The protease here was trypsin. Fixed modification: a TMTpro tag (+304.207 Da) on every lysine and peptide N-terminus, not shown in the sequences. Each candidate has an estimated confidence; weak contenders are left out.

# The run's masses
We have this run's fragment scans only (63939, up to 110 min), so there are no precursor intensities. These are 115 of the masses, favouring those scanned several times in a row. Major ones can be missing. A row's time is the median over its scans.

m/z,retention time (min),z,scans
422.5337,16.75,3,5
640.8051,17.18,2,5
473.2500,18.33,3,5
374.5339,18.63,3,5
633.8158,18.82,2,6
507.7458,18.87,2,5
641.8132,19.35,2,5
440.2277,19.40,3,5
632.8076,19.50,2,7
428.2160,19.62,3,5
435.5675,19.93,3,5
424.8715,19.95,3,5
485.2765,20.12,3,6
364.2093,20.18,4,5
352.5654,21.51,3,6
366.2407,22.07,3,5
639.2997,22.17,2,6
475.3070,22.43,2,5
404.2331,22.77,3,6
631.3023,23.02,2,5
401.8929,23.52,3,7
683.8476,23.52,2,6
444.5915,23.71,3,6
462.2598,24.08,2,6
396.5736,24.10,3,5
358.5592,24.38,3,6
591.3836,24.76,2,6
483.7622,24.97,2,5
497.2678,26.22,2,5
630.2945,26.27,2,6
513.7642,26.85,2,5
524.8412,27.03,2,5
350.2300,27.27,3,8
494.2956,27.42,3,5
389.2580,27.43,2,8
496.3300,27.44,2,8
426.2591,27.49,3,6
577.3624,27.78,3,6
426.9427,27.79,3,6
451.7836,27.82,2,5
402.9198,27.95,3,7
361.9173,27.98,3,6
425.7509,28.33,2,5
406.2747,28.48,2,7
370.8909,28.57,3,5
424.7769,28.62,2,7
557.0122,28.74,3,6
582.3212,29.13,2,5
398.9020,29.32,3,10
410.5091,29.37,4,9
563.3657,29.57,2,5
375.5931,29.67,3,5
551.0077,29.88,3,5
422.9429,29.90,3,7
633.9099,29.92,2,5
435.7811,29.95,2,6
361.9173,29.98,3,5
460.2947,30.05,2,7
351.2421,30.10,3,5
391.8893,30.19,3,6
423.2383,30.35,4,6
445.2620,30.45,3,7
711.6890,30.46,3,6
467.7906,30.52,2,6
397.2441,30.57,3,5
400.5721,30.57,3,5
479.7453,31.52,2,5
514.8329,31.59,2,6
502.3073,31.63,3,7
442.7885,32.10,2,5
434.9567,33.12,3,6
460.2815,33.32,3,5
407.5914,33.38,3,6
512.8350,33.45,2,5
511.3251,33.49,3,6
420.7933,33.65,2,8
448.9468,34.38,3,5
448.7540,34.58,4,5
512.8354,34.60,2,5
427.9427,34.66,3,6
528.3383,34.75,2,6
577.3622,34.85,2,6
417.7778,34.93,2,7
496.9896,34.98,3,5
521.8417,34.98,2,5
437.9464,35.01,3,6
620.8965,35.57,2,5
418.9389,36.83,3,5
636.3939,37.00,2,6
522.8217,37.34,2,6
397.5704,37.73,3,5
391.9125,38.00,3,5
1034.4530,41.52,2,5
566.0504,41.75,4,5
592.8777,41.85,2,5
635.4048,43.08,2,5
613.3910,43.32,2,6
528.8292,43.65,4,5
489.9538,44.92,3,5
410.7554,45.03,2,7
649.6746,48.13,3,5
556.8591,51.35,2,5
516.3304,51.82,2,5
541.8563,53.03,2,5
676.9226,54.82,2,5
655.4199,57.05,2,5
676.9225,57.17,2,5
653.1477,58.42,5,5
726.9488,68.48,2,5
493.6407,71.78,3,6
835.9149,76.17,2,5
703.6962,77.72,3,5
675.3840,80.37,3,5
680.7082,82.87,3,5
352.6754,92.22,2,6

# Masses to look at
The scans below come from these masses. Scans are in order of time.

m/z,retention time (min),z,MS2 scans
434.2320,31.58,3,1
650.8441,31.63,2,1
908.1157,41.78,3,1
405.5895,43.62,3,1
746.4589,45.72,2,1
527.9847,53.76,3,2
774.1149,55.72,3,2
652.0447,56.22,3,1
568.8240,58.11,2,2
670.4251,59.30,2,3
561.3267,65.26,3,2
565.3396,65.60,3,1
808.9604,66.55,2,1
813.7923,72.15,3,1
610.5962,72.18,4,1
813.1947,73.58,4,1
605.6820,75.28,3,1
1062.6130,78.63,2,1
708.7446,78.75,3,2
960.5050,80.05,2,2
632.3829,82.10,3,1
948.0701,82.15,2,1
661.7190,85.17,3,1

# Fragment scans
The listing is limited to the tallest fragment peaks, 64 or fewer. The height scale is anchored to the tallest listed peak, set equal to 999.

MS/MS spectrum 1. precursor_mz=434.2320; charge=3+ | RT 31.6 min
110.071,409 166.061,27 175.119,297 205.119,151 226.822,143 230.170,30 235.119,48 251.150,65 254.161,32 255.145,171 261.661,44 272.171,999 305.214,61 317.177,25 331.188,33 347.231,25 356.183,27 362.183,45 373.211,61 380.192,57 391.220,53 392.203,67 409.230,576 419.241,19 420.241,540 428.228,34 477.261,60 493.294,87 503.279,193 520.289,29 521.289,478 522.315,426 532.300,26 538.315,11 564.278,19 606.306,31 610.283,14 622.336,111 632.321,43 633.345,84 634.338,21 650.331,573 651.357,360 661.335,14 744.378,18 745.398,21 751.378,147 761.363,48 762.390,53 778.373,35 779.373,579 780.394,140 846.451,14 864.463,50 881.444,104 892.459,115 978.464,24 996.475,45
Peptide: DTEELHPR - near certain, 99%
Matched peaks:
175.119 y1
272.171 y2
409.230 y3
205.119 y3^2
522.315 y4
261.661 y4^2
651.357 y5
780.394 y6
881.444 y7
420.241 b1
521.289 b2
650.331 b3
779.373 b4
892.459 b5
254.161 y2-H2O
255.145 y2-NH3
391.220 y3-H2O
392.203 y3-NH3
633.345 y5-H2O
317.177 y5-H2O^2
762.390 y6-H2O
503.279 b2-H2O
632.321 b3-H2O
761.363 b4-H2O
493.294 a2
622.336 a3
751.378 a4
864.463 a5
428.228 precursor-H2O^3
235.119 internal HP
251.150 internal LH
362.183 internal ELH-H2O
380.192 internal ELH
110.071 immonium H
305.214 whole tag

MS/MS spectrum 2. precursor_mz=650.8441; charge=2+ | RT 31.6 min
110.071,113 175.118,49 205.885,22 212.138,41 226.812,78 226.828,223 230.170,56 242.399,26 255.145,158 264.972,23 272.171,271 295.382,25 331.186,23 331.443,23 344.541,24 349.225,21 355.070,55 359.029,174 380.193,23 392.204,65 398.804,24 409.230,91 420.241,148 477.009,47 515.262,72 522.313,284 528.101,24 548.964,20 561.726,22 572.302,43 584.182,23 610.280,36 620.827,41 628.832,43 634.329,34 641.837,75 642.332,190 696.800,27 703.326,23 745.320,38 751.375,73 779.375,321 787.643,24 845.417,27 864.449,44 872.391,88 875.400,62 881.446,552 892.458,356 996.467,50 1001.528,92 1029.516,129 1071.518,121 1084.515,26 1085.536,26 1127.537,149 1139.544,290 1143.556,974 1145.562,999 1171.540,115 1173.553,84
Same neutral mass as scan 1, in a different charge state and at about the same time. Shared peaks include that scan's b1, b4, b5, y1, y2, y3, y4 and y7.
Peptide: DTEELHPR - near certain, 99%
Matched peaks:
175.118 y1
272.171 y2
409.230 y3
522.313 y4
881.446 y7
420.241 b1
779.375 b4
892.458 b5
1029.516 b6
515.262 b6^2
255.145 y2-NH3
392.204 y3-NH3
634.329 y5-NH3
751.375 a4
641.837 precursor-H2O^2
642.332 precursor-NH3^2
380.193 internal ELH
110.071 immonium H

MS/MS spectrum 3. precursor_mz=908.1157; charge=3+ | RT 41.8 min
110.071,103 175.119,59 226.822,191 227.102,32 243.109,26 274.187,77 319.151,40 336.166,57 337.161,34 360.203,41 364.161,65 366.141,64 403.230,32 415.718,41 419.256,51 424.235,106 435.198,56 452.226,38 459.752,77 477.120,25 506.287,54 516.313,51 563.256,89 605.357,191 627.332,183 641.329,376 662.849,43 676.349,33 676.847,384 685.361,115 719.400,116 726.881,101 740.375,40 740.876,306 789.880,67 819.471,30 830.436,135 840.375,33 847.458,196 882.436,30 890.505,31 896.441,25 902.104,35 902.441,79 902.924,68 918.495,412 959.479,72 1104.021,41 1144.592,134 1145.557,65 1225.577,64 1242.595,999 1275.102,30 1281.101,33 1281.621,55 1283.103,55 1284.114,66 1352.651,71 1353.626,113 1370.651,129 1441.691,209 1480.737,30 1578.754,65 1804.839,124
Peptide: NSVNQAPEHAQPGEEGQEIEVR - near certain, 99%
Matched peaks:
175.119 y1
274.187 y2
403.230 y3
516.313 y4
830.436 y7
415.718 y7^2
959.479 y8
1242.595 y11
1370.651 y12
1441.691 y13
1578.754 y14
789.880 y14^2
1804.839 y16
902.924 y16^2
419.256 b1
506.287 b2
605.357 b3
719.400 b4
847.458 b5
918.495 b6
1144.592 b8
641.329 b9^2
676.847 b10^2
1480.737 b11
740.876 b11^2
882.436 b14^2
1104.021 b18^2
1225.577 y11-NH3
1352.651 y12-H2O
1353.626 y12-NH3
890.505 a6
902.104 precursor-H2O^3
902.441 precursor-NH3^3
227.102 internal PE
243.109 internal NQ
337.161 internal HAQ
364.161 internal PEH
435.198 internal APEH
563.256 internal PEHAQ
110.071 immonium H

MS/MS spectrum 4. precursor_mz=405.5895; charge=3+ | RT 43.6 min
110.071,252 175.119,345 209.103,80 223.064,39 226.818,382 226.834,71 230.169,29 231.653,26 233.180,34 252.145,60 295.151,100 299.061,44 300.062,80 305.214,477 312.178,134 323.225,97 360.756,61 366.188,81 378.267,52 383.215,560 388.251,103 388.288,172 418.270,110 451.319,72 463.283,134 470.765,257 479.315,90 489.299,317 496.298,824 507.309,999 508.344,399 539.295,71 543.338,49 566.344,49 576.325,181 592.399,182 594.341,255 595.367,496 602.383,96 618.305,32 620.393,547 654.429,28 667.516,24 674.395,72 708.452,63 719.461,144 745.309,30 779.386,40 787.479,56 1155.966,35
Peptide: TTIVIAHR - near certain, 99%
Matched peaks:
175.119 y1
312.178 y2
383.215 y3
496.298 y4
595.367 y5
708.452 y6
507.309 b2
620.393 b3
719.461 b4
295.151 y2-NH3
366.188 y3-NH3
489.299 b2-H2O
602.383 b3-H2O
378.267 a1
479.315 a2
592.399 a3
209.103 internal AH
110.071 immonium H
305.214 whole tag

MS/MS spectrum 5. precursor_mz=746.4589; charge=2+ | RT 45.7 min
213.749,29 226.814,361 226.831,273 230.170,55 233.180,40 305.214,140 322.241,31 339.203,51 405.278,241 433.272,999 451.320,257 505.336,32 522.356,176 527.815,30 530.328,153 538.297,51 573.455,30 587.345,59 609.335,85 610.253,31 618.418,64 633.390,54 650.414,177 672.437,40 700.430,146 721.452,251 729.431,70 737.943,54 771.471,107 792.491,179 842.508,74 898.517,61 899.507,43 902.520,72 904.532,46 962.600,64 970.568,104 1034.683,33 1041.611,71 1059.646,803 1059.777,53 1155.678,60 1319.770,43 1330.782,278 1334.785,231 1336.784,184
Peptide: QPGLAAQAK - near certain, 99%
Matched peaks:
451.320 y1
522.356 y2
650.414 y3
721.452 y4
792.491 y5
962.600 y7
1059.646 y8
433.272 b1
530.328 b2
587.345 b3
700.430 b4
771.471 b5
842.508 b6
970.568 b7
1041.611 b8
505.336 y2-NH3
633.390 y3-NH3
405.278 a1
672.437 a4
737.943 precursor-NH3^2
339.203 internal PGLA
538.297 internal PGLAAQ
305.214 whole tag

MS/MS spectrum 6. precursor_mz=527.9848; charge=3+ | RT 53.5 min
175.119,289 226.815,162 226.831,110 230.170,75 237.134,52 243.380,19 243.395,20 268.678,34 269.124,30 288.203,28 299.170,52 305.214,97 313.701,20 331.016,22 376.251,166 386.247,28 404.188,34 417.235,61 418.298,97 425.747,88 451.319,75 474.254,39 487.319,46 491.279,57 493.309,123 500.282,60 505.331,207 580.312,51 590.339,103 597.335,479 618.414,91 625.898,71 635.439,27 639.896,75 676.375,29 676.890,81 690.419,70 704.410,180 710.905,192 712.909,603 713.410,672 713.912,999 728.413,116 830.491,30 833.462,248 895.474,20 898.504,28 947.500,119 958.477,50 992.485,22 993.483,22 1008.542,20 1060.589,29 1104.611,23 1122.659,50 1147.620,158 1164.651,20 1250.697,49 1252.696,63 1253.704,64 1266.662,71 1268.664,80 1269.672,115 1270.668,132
Peptide: LSINPRPPVER - near certain, 99%
Matched peaks:
175.119 y1
500.282 y4
597.335 y5
299.170 y5^2
425.747 y7^2
1164.651 y10
418.298 b1
505.331 b2
618.414 b3
493.309 b6^2
639.896 b9^2
580.312 y5-NH3
833.462 y7-NH3
417.235 y7-NH3^2
947.500 y8-NH3
474.254 y8-NH3^2
1060.589 y9-NH3
1147.620 y10-NH3
487.319 b2-H2O
676.375 internal PRPPVE
305.214 whole tag

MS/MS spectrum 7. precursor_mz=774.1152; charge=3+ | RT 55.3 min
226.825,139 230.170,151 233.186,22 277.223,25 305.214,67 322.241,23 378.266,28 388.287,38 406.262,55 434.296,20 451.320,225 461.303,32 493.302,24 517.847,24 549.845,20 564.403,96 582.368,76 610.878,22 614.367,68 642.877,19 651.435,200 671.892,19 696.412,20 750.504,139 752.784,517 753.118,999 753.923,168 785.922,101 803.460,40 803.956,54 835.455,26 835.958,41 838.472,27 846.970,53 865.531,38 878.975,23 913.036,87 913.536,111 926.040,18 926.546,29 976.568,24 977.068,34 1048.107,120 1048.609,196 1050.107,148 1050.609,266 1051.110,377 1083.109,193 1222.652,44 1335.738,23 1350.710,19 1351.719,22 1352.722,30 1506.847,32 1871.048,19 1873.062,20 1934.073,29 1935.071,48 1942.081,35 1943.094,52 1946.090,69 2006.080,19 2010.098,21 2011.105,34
Peptide: TM(+15.99)KLEGGNDVSLK - near certain, 99%
Matched peaks:
451.320 y1
564.403 y2
651.435 y3
750.504 y4
865.531 y5
1222.652 y9
1335.738 y10
406.262 b1
493.302 b3^2
549.845 b4^2
614.367 b5^2
642.877 b6^2
785.922 b9^2
835.455 b10^2
878.975 b11^2
434.296 y1-NH3
1506.847 b9-CH4SO
378.266 a1
752.784 precursor-CH4SO^3
305.214 whole tag
753.118 precursor-CH4SO^3 13C
835.958 b10^2 13C

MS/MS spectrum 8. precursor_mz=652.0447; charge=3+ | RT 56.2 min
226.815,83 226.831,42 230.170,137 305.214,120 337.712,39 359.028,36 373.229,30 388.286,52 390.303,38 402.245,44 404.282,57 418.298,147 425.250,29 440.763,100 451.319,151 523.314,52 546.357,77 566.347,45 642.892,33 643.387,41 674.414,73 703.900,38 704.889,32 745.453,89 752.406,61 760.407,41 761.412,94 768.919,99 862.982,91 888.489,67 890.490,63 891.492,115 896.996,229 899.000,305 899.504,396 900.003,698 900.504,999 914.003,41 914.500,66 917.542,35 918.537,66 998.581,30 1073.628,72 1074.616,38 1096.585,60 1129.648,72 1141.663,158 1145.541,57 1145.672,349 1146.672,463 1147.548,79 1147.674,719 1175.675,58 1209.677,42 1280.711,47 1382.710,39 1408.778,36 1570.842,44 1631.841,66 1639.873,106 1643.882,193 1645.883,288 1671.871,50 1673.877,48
Peptide: LQQALSETGRDK - near certain, 99%
Matched peaks:
451.319 y1
566.347 y2
440.763 y5^2
1096.585 y7
1209.677 y8
1280.711 y9
1408.778 y10
704.889 y10^2
768.919 y11^2
418.298 b1
546.357 b2
674.414 b3
745.453 b4
1074.616 b7
752.406 b11^2
760.407 y11-NH3^2
390.303 a1
305.214 whole tag

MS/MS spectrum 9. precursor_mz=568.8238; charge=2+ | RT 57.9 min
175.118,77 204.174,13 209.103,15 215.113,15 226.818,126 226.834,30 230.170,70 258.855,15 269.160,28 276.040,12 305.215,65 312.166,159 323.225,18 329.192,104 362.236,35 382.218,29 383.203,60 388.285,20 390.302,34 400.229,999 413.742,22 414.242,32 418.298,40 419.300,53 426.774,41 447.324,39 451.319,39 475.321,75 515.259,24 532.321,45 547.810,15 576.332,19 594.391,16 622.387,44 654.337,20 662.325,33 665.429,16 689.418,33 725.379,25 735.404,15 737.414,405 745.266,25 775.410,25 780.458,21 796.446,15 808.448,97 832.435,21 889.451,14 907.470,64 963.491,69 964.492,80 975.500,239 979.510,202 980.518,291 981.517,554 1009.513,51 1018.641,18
Peptide: GLFDAPGR - near certain, 99%
Matched peaks:
175.118 y1
329.192 y3
400.229 y4
515.259 y5
662.325 y6
775.410 y7
362.236 b1
475.321 b2
622.387 b3
737.414 b4
808.448 b5
215.113 y2-NH3
312.166 y3-NH3
382.218 y4-H2O
383.203 y4-NH3
447.324 a2
594.391 a3
780.458 a5
305.215 whole tag

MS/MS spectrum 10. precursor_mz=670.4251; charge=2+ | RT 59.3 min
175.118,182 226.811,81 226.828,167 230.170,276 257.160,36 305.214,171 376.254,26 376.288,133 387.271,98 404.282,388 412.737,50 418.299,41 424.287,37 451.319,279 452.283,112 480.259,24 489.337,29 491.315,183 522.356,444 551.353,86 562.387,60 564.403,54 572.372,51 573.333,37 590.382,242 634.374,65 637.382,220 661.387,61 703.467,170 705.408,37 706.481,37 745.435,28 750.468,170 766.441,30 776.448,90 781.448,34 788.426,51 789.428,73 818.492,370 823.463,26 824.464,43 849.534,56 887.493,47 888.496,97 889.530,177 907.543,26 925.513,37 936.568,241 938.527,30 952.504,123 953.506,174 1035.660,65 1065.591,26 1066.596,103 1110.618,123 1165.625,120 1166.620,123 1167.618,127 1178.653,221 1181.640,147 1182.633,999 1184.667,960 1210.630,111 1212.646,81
Peptide: VSVIDAK - near certain, 99%
Matched peaks:
451.319 y1
522.356 y2
637.382 y3
750.468 y4
849.534 y5
936.568 y6
404.282 b1
491.315 b2
590.382 b3
703.467 b4
818.492 b5
889.530 b6
572.372 b3-H2O
376.288 a1
562.387 a3
305.214 whole tag
Apparently also in the isolation window: FVSQGELVR, 2+, precursor 669.89. Ions: y1 175.118, y3 387.271, b2 551.353, y5 573.333, b4 766.441, y7 788.426, b5 823.463, y8 887.493, b6 952.504, b7 1065.591

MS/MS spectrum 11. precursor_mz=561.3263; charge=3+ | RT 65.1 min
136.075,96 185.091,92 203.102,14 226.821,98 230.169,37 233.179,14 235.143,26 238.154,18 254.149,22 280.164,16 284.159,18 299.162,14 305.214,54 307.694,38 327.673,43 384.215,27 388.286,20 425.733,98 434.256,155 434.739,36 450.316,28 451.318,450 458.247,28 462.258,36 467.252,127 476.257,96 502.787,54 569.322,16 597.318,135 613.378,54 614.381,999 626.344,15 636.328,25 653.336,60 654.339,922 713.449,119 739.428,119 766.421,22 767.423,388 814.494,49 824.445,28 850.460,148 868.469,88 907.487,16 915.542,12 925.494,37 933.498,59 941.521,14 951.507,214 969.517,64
Peptide: EYGLTTVYK - near certain, 99%
Matched peaks:
451.318 y1
614.381 y2
307.694 y2^2
713.449 y3
814.494 y4
915.542 y5
434.256 b1
597.318 b2
654.339 b3
767.423 b4
868.469 b5
969.517 b6
636.328 b3-H2O
850.460 b5-H2O
951.507 b6-H2O
569.322 a2
626.344 a3
739.428 a4
941.521 a6
185.091 internal TT-H2O
203.102 internal TT
136.075 immonium Y
305.214 whole tag

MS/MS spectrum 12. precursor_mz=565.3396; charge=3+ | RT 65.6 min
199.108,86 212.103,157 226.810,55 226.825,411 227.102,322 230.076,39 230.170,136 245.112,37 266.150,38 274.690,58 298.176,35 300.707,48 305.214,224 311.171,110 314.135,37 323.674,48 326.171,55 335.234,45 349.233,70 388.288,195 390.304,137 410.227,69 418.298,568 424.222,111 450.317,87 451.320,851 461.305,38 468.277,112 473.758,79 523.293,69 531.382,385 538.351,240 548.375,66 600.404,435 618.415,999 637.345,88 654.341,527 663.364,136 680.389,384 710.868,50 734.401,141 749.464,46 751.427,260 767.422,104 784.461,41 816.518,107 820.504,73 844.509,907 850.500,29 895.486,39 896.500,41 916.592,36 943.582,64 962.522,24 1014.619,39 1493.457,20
Peptide: LLSPEVANDK - near certain, 98%
Matched peaks:
451.320 y1
680.389 y3
751.427 y4
850.500 y5
418.298 b1
531.382 b2
618.415 b3
844.509 b5
943.582 b6
1014.619 b7
663.364 y3-NH3
734.401 y4-NH3
600.404 b3-H2O
390.304 a1
816.518 a5
199.108 internal PE-CO
227.102 internal PE
230.076 internal ND
298.176 internal LSP
314.135 internal SPE
326.171 internal PEV
305.214 whole tag

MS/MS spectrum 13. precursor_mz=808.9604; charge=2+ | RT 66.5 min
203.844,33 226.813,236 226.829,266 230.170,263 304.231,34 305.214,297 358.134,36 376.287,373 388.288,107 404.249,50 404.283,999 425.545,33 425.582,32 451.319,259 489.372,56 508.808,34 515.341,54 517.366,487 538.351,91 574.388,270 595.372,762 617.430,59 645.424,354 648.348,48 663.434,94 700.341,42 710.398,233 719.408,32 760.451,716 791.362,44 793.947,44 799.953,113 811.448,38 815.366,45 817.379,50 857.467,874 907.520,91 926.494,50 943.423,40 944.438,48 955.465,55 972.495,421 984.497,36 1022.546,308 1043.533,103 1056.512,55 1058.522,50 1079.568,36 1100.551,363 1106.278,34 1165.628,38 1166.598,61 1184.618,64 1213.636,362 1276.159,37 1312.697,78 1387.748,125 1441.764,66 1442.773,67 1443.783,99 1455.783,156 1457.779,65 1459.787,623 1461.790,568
Peptide: VLGAN(+0.98)FDGSK - near certain, 99%
Matched peaks:
451.319 y1
538.351 y2
595.372 y3
710.398 y4
857.467 y5
972.495 y6
1043.533 y7
1100.551 y8
1213.636 y9
404.283 b1
517.366 b2
574.388 b3
645.424 b4
760.451 b5
907.520 b6
1022.546 b7
1079.568 b8
1166.598 b9
955.465 y6-NH3
376.287 a1
489.372 a2
617.430 a4
799.953 precursor-H2O^2
305.214 whole tag

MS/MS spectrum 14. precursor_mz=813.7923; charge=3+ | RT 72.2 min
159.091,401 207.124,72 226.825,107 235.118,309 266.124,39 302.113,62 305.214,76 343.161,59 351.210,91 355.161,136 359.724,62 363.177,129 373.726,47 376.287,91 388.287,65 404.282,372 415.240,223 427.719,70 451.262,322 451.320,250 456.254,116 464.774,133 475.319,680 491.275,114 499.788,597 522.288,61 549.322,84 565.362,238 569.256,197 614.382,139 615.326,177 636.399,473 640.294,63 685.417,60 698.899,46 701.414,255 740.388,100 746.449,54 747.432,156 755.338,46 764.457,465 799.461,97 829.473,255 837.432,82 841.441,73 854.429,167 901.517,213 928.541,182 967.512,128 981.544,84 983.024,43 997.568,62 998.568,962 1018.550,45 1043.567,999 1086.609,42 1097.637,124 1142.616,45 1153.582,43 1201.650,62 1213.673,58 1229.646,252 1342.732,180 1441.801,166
Peptide: VAPEQVDWIVPHQANK - near certain, 99%
Matched peaks:
451.320 y1
565.362 y2
636.399 y3
764.457 y4
901.517 y5
451.262 y5^2
998.568 y6
499.788 y6^2
1097.637 y7
549.322 y7^2
698.899 y9^2
983.024 y14^2
1018.550 y15^2
404.282 b1
475.319 b2
701.414 b4
829.473 b5
928.541 b6
1043.567 b7
1229.646 b8
1342.732 b9
1441.801 b10
746.449 y4-H2O
747.432 y4-NH3
981.544 y6-NH3
491.275 y6-NH3^2
376.287 a1
1201.650 a8
207.124 internal PH-CO
235.118 internal PH
266.124 internal HQ
302.113 internal DW
343.161 internal QVD
355.161 internal PEQ
363.177 internal PHQ
569.256 internal PEQVD
755.338 internal PEQVDW
159.091 immonium W
305.214 whole tag

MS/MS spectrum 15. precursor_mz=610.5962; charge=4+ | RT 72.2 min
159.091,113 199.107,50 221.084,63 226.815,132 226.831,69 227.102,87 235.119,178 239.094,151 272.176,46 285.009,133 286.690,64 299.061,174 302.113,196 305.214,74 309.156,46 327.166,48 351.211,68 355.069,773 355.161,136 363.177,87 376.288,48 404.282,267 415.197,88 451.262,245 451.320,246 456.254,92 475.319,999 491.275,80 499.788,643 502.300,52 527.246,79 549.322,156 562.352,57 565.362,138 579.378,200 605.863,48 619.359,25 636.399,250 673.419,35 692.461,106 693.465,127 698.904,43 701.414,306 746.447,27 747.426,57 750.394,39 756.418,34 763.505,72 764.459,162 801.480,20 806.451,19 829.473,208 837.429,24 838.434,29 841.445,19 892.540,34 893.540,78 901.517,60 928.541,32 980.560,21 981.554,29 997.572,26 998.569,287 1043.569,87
Same neutral mass as scan 14, in a different charge state and at about the same time. The peaks in common include scan 14's y3, y4, y5, y5^2, y6, y6^2, y7^2 and y9^2.
Peptide: VAPEQVDWIVPHQANK - near certain, 99%
Matched peaks:
451.320 y1
565.362 y2
636.399 y3
764.459 y4
901.517 y5
451.262 y5^2
998.569 y6
499.788 y6^2
549.322 y7^2
605.863 y8^2
698.904 y9^2
756.418 y10^2
404.282 b1
475.319 b2
701.414 b4
829.473 b5
928.541 b6
1043.569 b7
746.447 y4-H2O
747.426 y4-NH3
491.275 y6-NH3^2
376.288 a1
673.419 a4
801.480 a5
199.107 internal PE-CO
227.102 internal PE
235.119 internal PH
302.113 internal DW
355.161 internal PEQ
363.177 internal PHQ
415.197 internal DWI
159.091 immonium W
305.214 whole tag

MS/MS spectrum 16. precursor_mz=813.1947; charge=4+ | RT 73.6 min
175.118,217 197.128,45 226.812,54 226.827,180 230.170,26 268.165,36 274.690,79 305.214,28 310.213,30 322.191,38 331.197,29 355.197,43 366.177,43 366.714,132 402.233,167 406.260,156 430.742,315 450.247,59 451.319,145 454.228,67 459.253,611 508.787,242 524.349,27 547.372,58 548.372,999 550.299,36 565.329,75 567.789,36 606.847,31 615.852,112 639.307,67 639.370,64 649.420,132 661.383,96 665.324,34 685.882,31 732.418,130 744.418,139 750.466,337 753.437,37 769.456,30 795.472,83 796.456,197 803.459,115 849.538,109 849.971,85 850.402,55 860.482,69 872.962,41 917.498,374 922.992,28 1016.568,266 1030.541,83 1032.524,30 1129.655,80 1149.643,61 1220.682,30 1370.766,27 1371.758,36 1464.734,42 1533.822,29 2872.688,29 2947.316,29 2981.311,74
Peptide: TPTGAAGGVLTGTYPNPGLADNAVTTPK - near certain, 99%
Matched peaks:
451.319 y1
548.372 y2
274.690 y2^2
649.420 y3
750.466 y4
849.538 y5
1149.643 y8
1220.682 y9
744.418 y12^2
849.971 y14^2
406.260 b1
661.383 b4
732.418 b5
803.459 b6
860.482 b7
917.498 b8
1016.568 b9
1129.655 b10
922.992 y15-NH3^2
1370.766 b13-H2O
1533.822 b14-H2O
268.165 internal PGL
366.177 internal PNPG
454.228 internal PGLAD
550.299 internal PNPGLA
305.214 whole tag
1371.758 b13-H2O 13C

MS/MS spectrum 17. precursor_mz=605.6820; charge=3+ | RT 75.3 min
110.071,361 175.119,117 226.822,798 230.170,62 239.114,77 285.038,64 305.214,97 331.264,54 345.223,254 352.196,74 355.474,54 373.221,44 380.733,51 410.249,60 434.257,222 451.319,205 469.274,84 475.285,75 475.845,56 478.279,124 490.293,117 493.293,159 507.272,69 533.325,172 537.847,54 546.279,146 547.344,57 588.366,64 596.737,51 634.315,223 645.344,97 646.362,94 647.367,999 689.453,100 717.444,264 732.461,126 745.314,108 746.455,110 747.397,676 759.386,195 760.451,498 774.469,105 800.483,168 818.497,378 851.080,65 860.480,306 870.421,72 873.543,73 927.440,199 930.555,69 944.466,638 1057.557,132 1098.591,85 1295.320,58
Peptide: ELGITHIISSDLGR - near certain, 99%
Matched peaks:
175.119 y1
345.223 y3
634.315 y6
747.397 y7
860.480 y8
1098.591 y10
434.257 b1
547.344 b2
717.444 b4
818.497 b5
478.279 b6^2
800.483 b5-H2O
469.274 b6-H2O^2
689.453 a4
352.196 internal ITH
110.071 immonium H
305.214 whole tag

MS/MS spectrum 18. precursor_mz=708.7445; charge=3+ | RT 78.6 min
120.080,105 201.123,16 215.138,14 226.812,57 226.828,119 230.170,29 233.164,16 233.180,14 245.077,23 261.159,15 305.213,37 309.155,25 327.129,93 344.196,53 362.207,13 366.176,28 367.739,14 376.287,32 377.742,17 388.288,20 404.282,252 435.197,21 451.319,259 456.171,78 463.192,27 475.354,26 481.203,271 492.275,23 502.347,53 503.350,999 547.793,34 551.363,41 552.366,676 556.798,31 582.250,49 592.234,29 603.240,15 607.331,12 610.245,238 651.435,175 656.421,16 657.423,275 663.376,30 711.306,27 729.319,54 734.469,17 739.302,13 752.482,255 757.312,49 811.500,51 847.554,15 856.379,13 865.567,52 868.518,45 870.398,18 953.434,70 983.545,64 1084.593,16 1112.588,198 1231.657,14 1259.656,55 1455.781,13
Peptide: VVPGPGGDEFLTVTK - near certain, 99%
Matched peaks:
451.319 y1
552.366 y2
651.435 y3
752.482 y4
865.567 y5
404.282 b1
503.350 b2
657.423 b4
811.500 b6
868.518 b7
983.545 b8
1112.588 b9
1259.656 b10
734.469 y4-H2O
367.739 y4-H2O^2
847.554 y5-H2O
1455.781 b12-H2O
376.287 a1
475.354 a2
1084.593 a9
1231.657 a10
201.123 internal TV
215.138 internal LT
233.164 internal FL-CO
245.077 internal DE
261.159 internal FL
309.155 internal PGPG
327.129 internal PGGD
344.196 internal FLT-H2O
362.207 internal FLT
366.176 internal PGPGG
456.171 internal PGGDE
481.203 internal PGPGGD
603.240 internal PGGDEF
120.080 immonium F
305.213 whole tag

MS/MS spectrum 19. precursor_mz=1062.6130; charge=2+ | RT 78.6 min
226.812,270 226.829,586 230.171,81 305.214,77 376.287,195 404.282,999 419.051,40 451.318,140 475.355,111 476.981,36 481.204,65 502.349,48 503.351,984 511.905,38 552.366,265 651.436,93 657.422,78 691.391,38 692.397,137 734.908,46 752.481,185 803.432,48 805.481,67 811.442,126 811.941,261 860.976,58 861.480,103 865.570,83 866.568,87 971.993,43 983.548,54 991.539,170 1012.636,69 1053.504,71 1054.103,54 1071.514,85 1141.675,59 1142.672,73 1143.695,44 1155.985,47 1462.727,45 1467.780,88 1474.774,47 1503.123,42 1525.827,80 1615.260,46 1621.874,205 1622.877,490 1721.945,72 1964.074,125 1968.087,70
Same neutral mass as scan 18, at another charge and at about the same time. Recurring here: that scan's b2, b4, b8, y1, y2, y3, y4 and y5.
Peptide: VVPGPGGDEFLTVTK - near certain, 99%
Matched peaks:
451.318 y1
552.366 y2
651.436 y3
752.481 y4
865.570 y5
1012.636 y6
1141.675 y7
1621.874 y13
811.442 y13^2
860.976 y14^2
404.282 b1
503.351 b2
657.422 b4
983.548 b8
376.287 a1
475.355 a2
1054.103 precursor-NH3^2
481.204 internal PGPGGD
305.214 whole tag
861.480 y14^2 13C
866.568 y5 13C
1142.672 y7 13C

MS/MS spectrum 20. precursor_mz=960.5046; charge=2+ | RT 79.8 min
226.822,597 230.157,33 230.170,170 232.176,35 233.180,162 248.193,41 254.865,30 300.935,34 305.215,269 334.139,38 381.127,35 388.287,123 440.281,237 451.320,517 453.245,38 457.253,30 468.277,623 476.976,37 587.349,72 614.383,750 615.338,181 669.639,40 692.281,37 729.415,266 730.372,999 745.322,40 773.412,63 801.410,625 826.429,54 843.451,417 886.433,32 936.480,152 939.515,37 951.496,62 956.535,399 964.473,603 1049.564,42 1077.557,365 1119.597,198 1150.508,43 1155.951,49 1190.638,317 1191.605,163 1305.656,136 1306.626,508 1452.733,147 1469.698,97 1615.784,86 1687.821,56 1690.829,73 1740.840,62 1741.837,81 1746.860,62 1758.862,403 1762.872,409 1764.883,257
Peptide: YFDAYLNDYK - near certain, 99%
Matched peaks:
451.320 y1
614.383 y2
729.415 y3
843.451 y4
956.535 y5
1119.597 y6
1190.638 y7
1305.656 y8
1452.733 y9
468.277 b1
730.372 b3
801.410 b4
964.473 b5
1077.557 b6
1191.605 b7
1306.626 b8
1469.698 b9
826.429 y4-NH3
939.515 y5-NH3
440.281 a1
587.349 a2
773.412 a4
936.480 a5
1049.564 a6
951.496 precursor-H2O^2
334.139 internal FDA
305.215 whole tag

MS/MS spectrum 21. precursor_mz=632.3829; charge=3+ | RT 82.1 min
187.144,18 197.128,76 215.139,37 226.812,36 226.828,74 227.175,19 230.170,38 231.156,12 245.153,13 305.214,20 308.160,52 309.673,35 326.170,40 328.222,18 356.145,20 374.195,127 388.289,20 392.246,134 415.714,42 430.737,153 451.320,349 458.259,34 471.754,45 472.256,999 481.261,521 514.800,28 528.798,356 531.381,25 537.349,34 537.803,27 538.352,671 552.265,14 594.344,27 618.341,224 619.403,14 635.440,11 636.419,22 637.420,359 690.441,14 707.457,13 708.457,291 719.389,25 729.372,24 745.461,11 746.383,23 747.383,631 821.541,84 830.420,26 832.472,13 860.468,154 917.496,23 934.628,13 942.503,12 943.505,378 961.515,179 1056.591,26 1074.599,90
Peptide: SPEEITLLAVSK - near certain, 99%
Matched peaks:
451.320 y1
538.352 y2
637.420 y3
708.457 y4
821.541 y5
934.628 y6
392.246 b1
618.341 b3
747.383 b4
860.468 b5
961.515 b6
1074.599 b7
690.441 y4-H2O
729.372 b4-H2O
943.505 b6-H2O
1056.591 b7-H2O
719.389 a4
832.472 a5
187.144 internal IT-CO
197.128 internal IT-H2O
215.139 internal IT
227.175 internal LL
328.222 internal ITL
356.145 internal PEE
305.214 whole tag

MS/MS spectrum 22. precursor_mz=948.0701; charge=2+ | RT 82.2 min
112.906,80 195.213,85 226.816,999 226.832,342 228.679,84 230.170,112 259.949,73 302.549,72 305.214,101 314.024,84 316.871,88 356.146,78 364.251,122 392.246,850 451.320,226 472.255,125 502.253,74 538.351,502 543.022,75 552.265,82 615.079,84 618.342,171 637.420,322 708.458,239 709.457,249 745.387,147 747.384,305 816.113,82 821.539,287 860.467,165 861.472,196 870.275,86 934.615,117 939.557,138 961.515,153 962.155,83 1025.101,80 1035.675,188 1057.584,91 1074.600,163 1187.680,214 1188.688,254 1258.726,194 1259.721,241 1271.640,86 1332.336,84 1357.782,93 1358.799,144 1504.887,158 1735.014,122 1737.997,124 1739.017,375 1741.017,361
Same neutral mass as scan 21, at another charge and at about the same time. The peaks in common include scan 21's b6, b7, y1, y2, y3, y4, y5 and y6.
Peptide: SPEEITLLAVSK - near certain, 99%
Matched peaks:
451.320 y1
538.351 y2
637.420 y3
708.458 y4
821.539 y5
934.615 y6
1035.675 y7
392.246 b1
618.342 b3
747.384 b4
860.467 b5
961.515 b6
1074.600 b7
1187.680 b8
1258.726 b9
1357.782 b10
364.251 a1
939.557 precursor-NH3^2
356.146 internal PEE
305.214 whole tag
1188.688 b8 13C
1259.721 b9 13C

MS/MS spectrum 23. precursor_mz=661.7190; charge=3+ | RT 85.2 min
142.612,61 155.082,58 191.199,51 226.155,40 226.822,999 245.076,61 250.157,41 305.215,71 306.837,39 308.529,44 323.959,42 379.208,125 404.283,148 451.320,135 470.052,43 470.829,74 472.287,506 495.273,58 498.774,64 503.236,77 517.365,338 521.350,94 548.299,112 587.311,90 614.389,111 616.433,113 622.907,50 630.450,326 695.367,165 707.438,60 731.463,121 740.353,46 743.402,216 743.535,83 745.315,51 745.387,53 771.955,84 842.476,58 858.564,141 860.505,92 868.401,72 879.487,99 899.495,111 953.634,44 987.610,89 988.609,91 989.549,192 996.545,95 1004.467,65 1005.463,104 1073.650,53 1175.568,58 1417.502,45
Peptide: VLLLDEPGVGVDPISR - near certain, 99%
Matched peaks:
472.287 y4
587.311 y5
743.402 y7
842.476 y8
899.495 y9
996.545 y10
498.774 y10^2
404.283 b1
517.365 b2
630.450 b3
743.535 b4
858.564 b5
987.610 b6
305.215 whole tag
988.609 b6 13C

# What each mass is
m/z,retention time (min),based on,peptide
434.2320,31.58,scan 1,DTEELHPR
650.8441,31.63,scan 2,DTEELHPR
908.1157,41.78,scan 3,NSVNQAPEHAQPGEEGQEIEVR
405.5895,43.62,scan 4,TTIVIAHR
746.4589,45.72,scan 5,QPGLAAQAK
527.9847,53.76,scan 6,LSINPRPPVER
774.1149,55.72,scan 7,TM(+15.99)KLEGGNDVSLK
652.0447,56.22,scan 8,LQQALSETGRDK
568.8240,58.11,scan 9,GLFDAPGR
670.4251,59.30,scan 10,VSVIDAK
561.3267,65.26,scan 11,EYGLTTVYK
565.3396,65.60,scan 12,LLSPEVANDK
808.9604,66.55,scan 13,VLGAN(+0.98)FDGSK
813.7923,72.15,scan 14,VAPEQVDWIVPHQANK
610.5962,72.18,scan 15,VAPEQVDWIVPHQANK
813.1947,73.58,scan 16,TPTGAAGGVLTGTYPNPGLADNAVTTPK
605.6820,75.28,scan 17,ELGITHIISSDLGR
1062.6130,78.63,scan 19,VVPGPGGDEFLTVTK
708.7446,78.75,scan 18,VVPGPGGDEFLTVTK
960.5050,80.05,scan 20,YFDAYLNDYK
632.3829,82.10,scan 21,SPEEITLLAVSK
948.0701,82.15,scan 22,SPEEITLLAVSK
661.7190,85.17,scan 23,VLLLDEPGVGVDPISR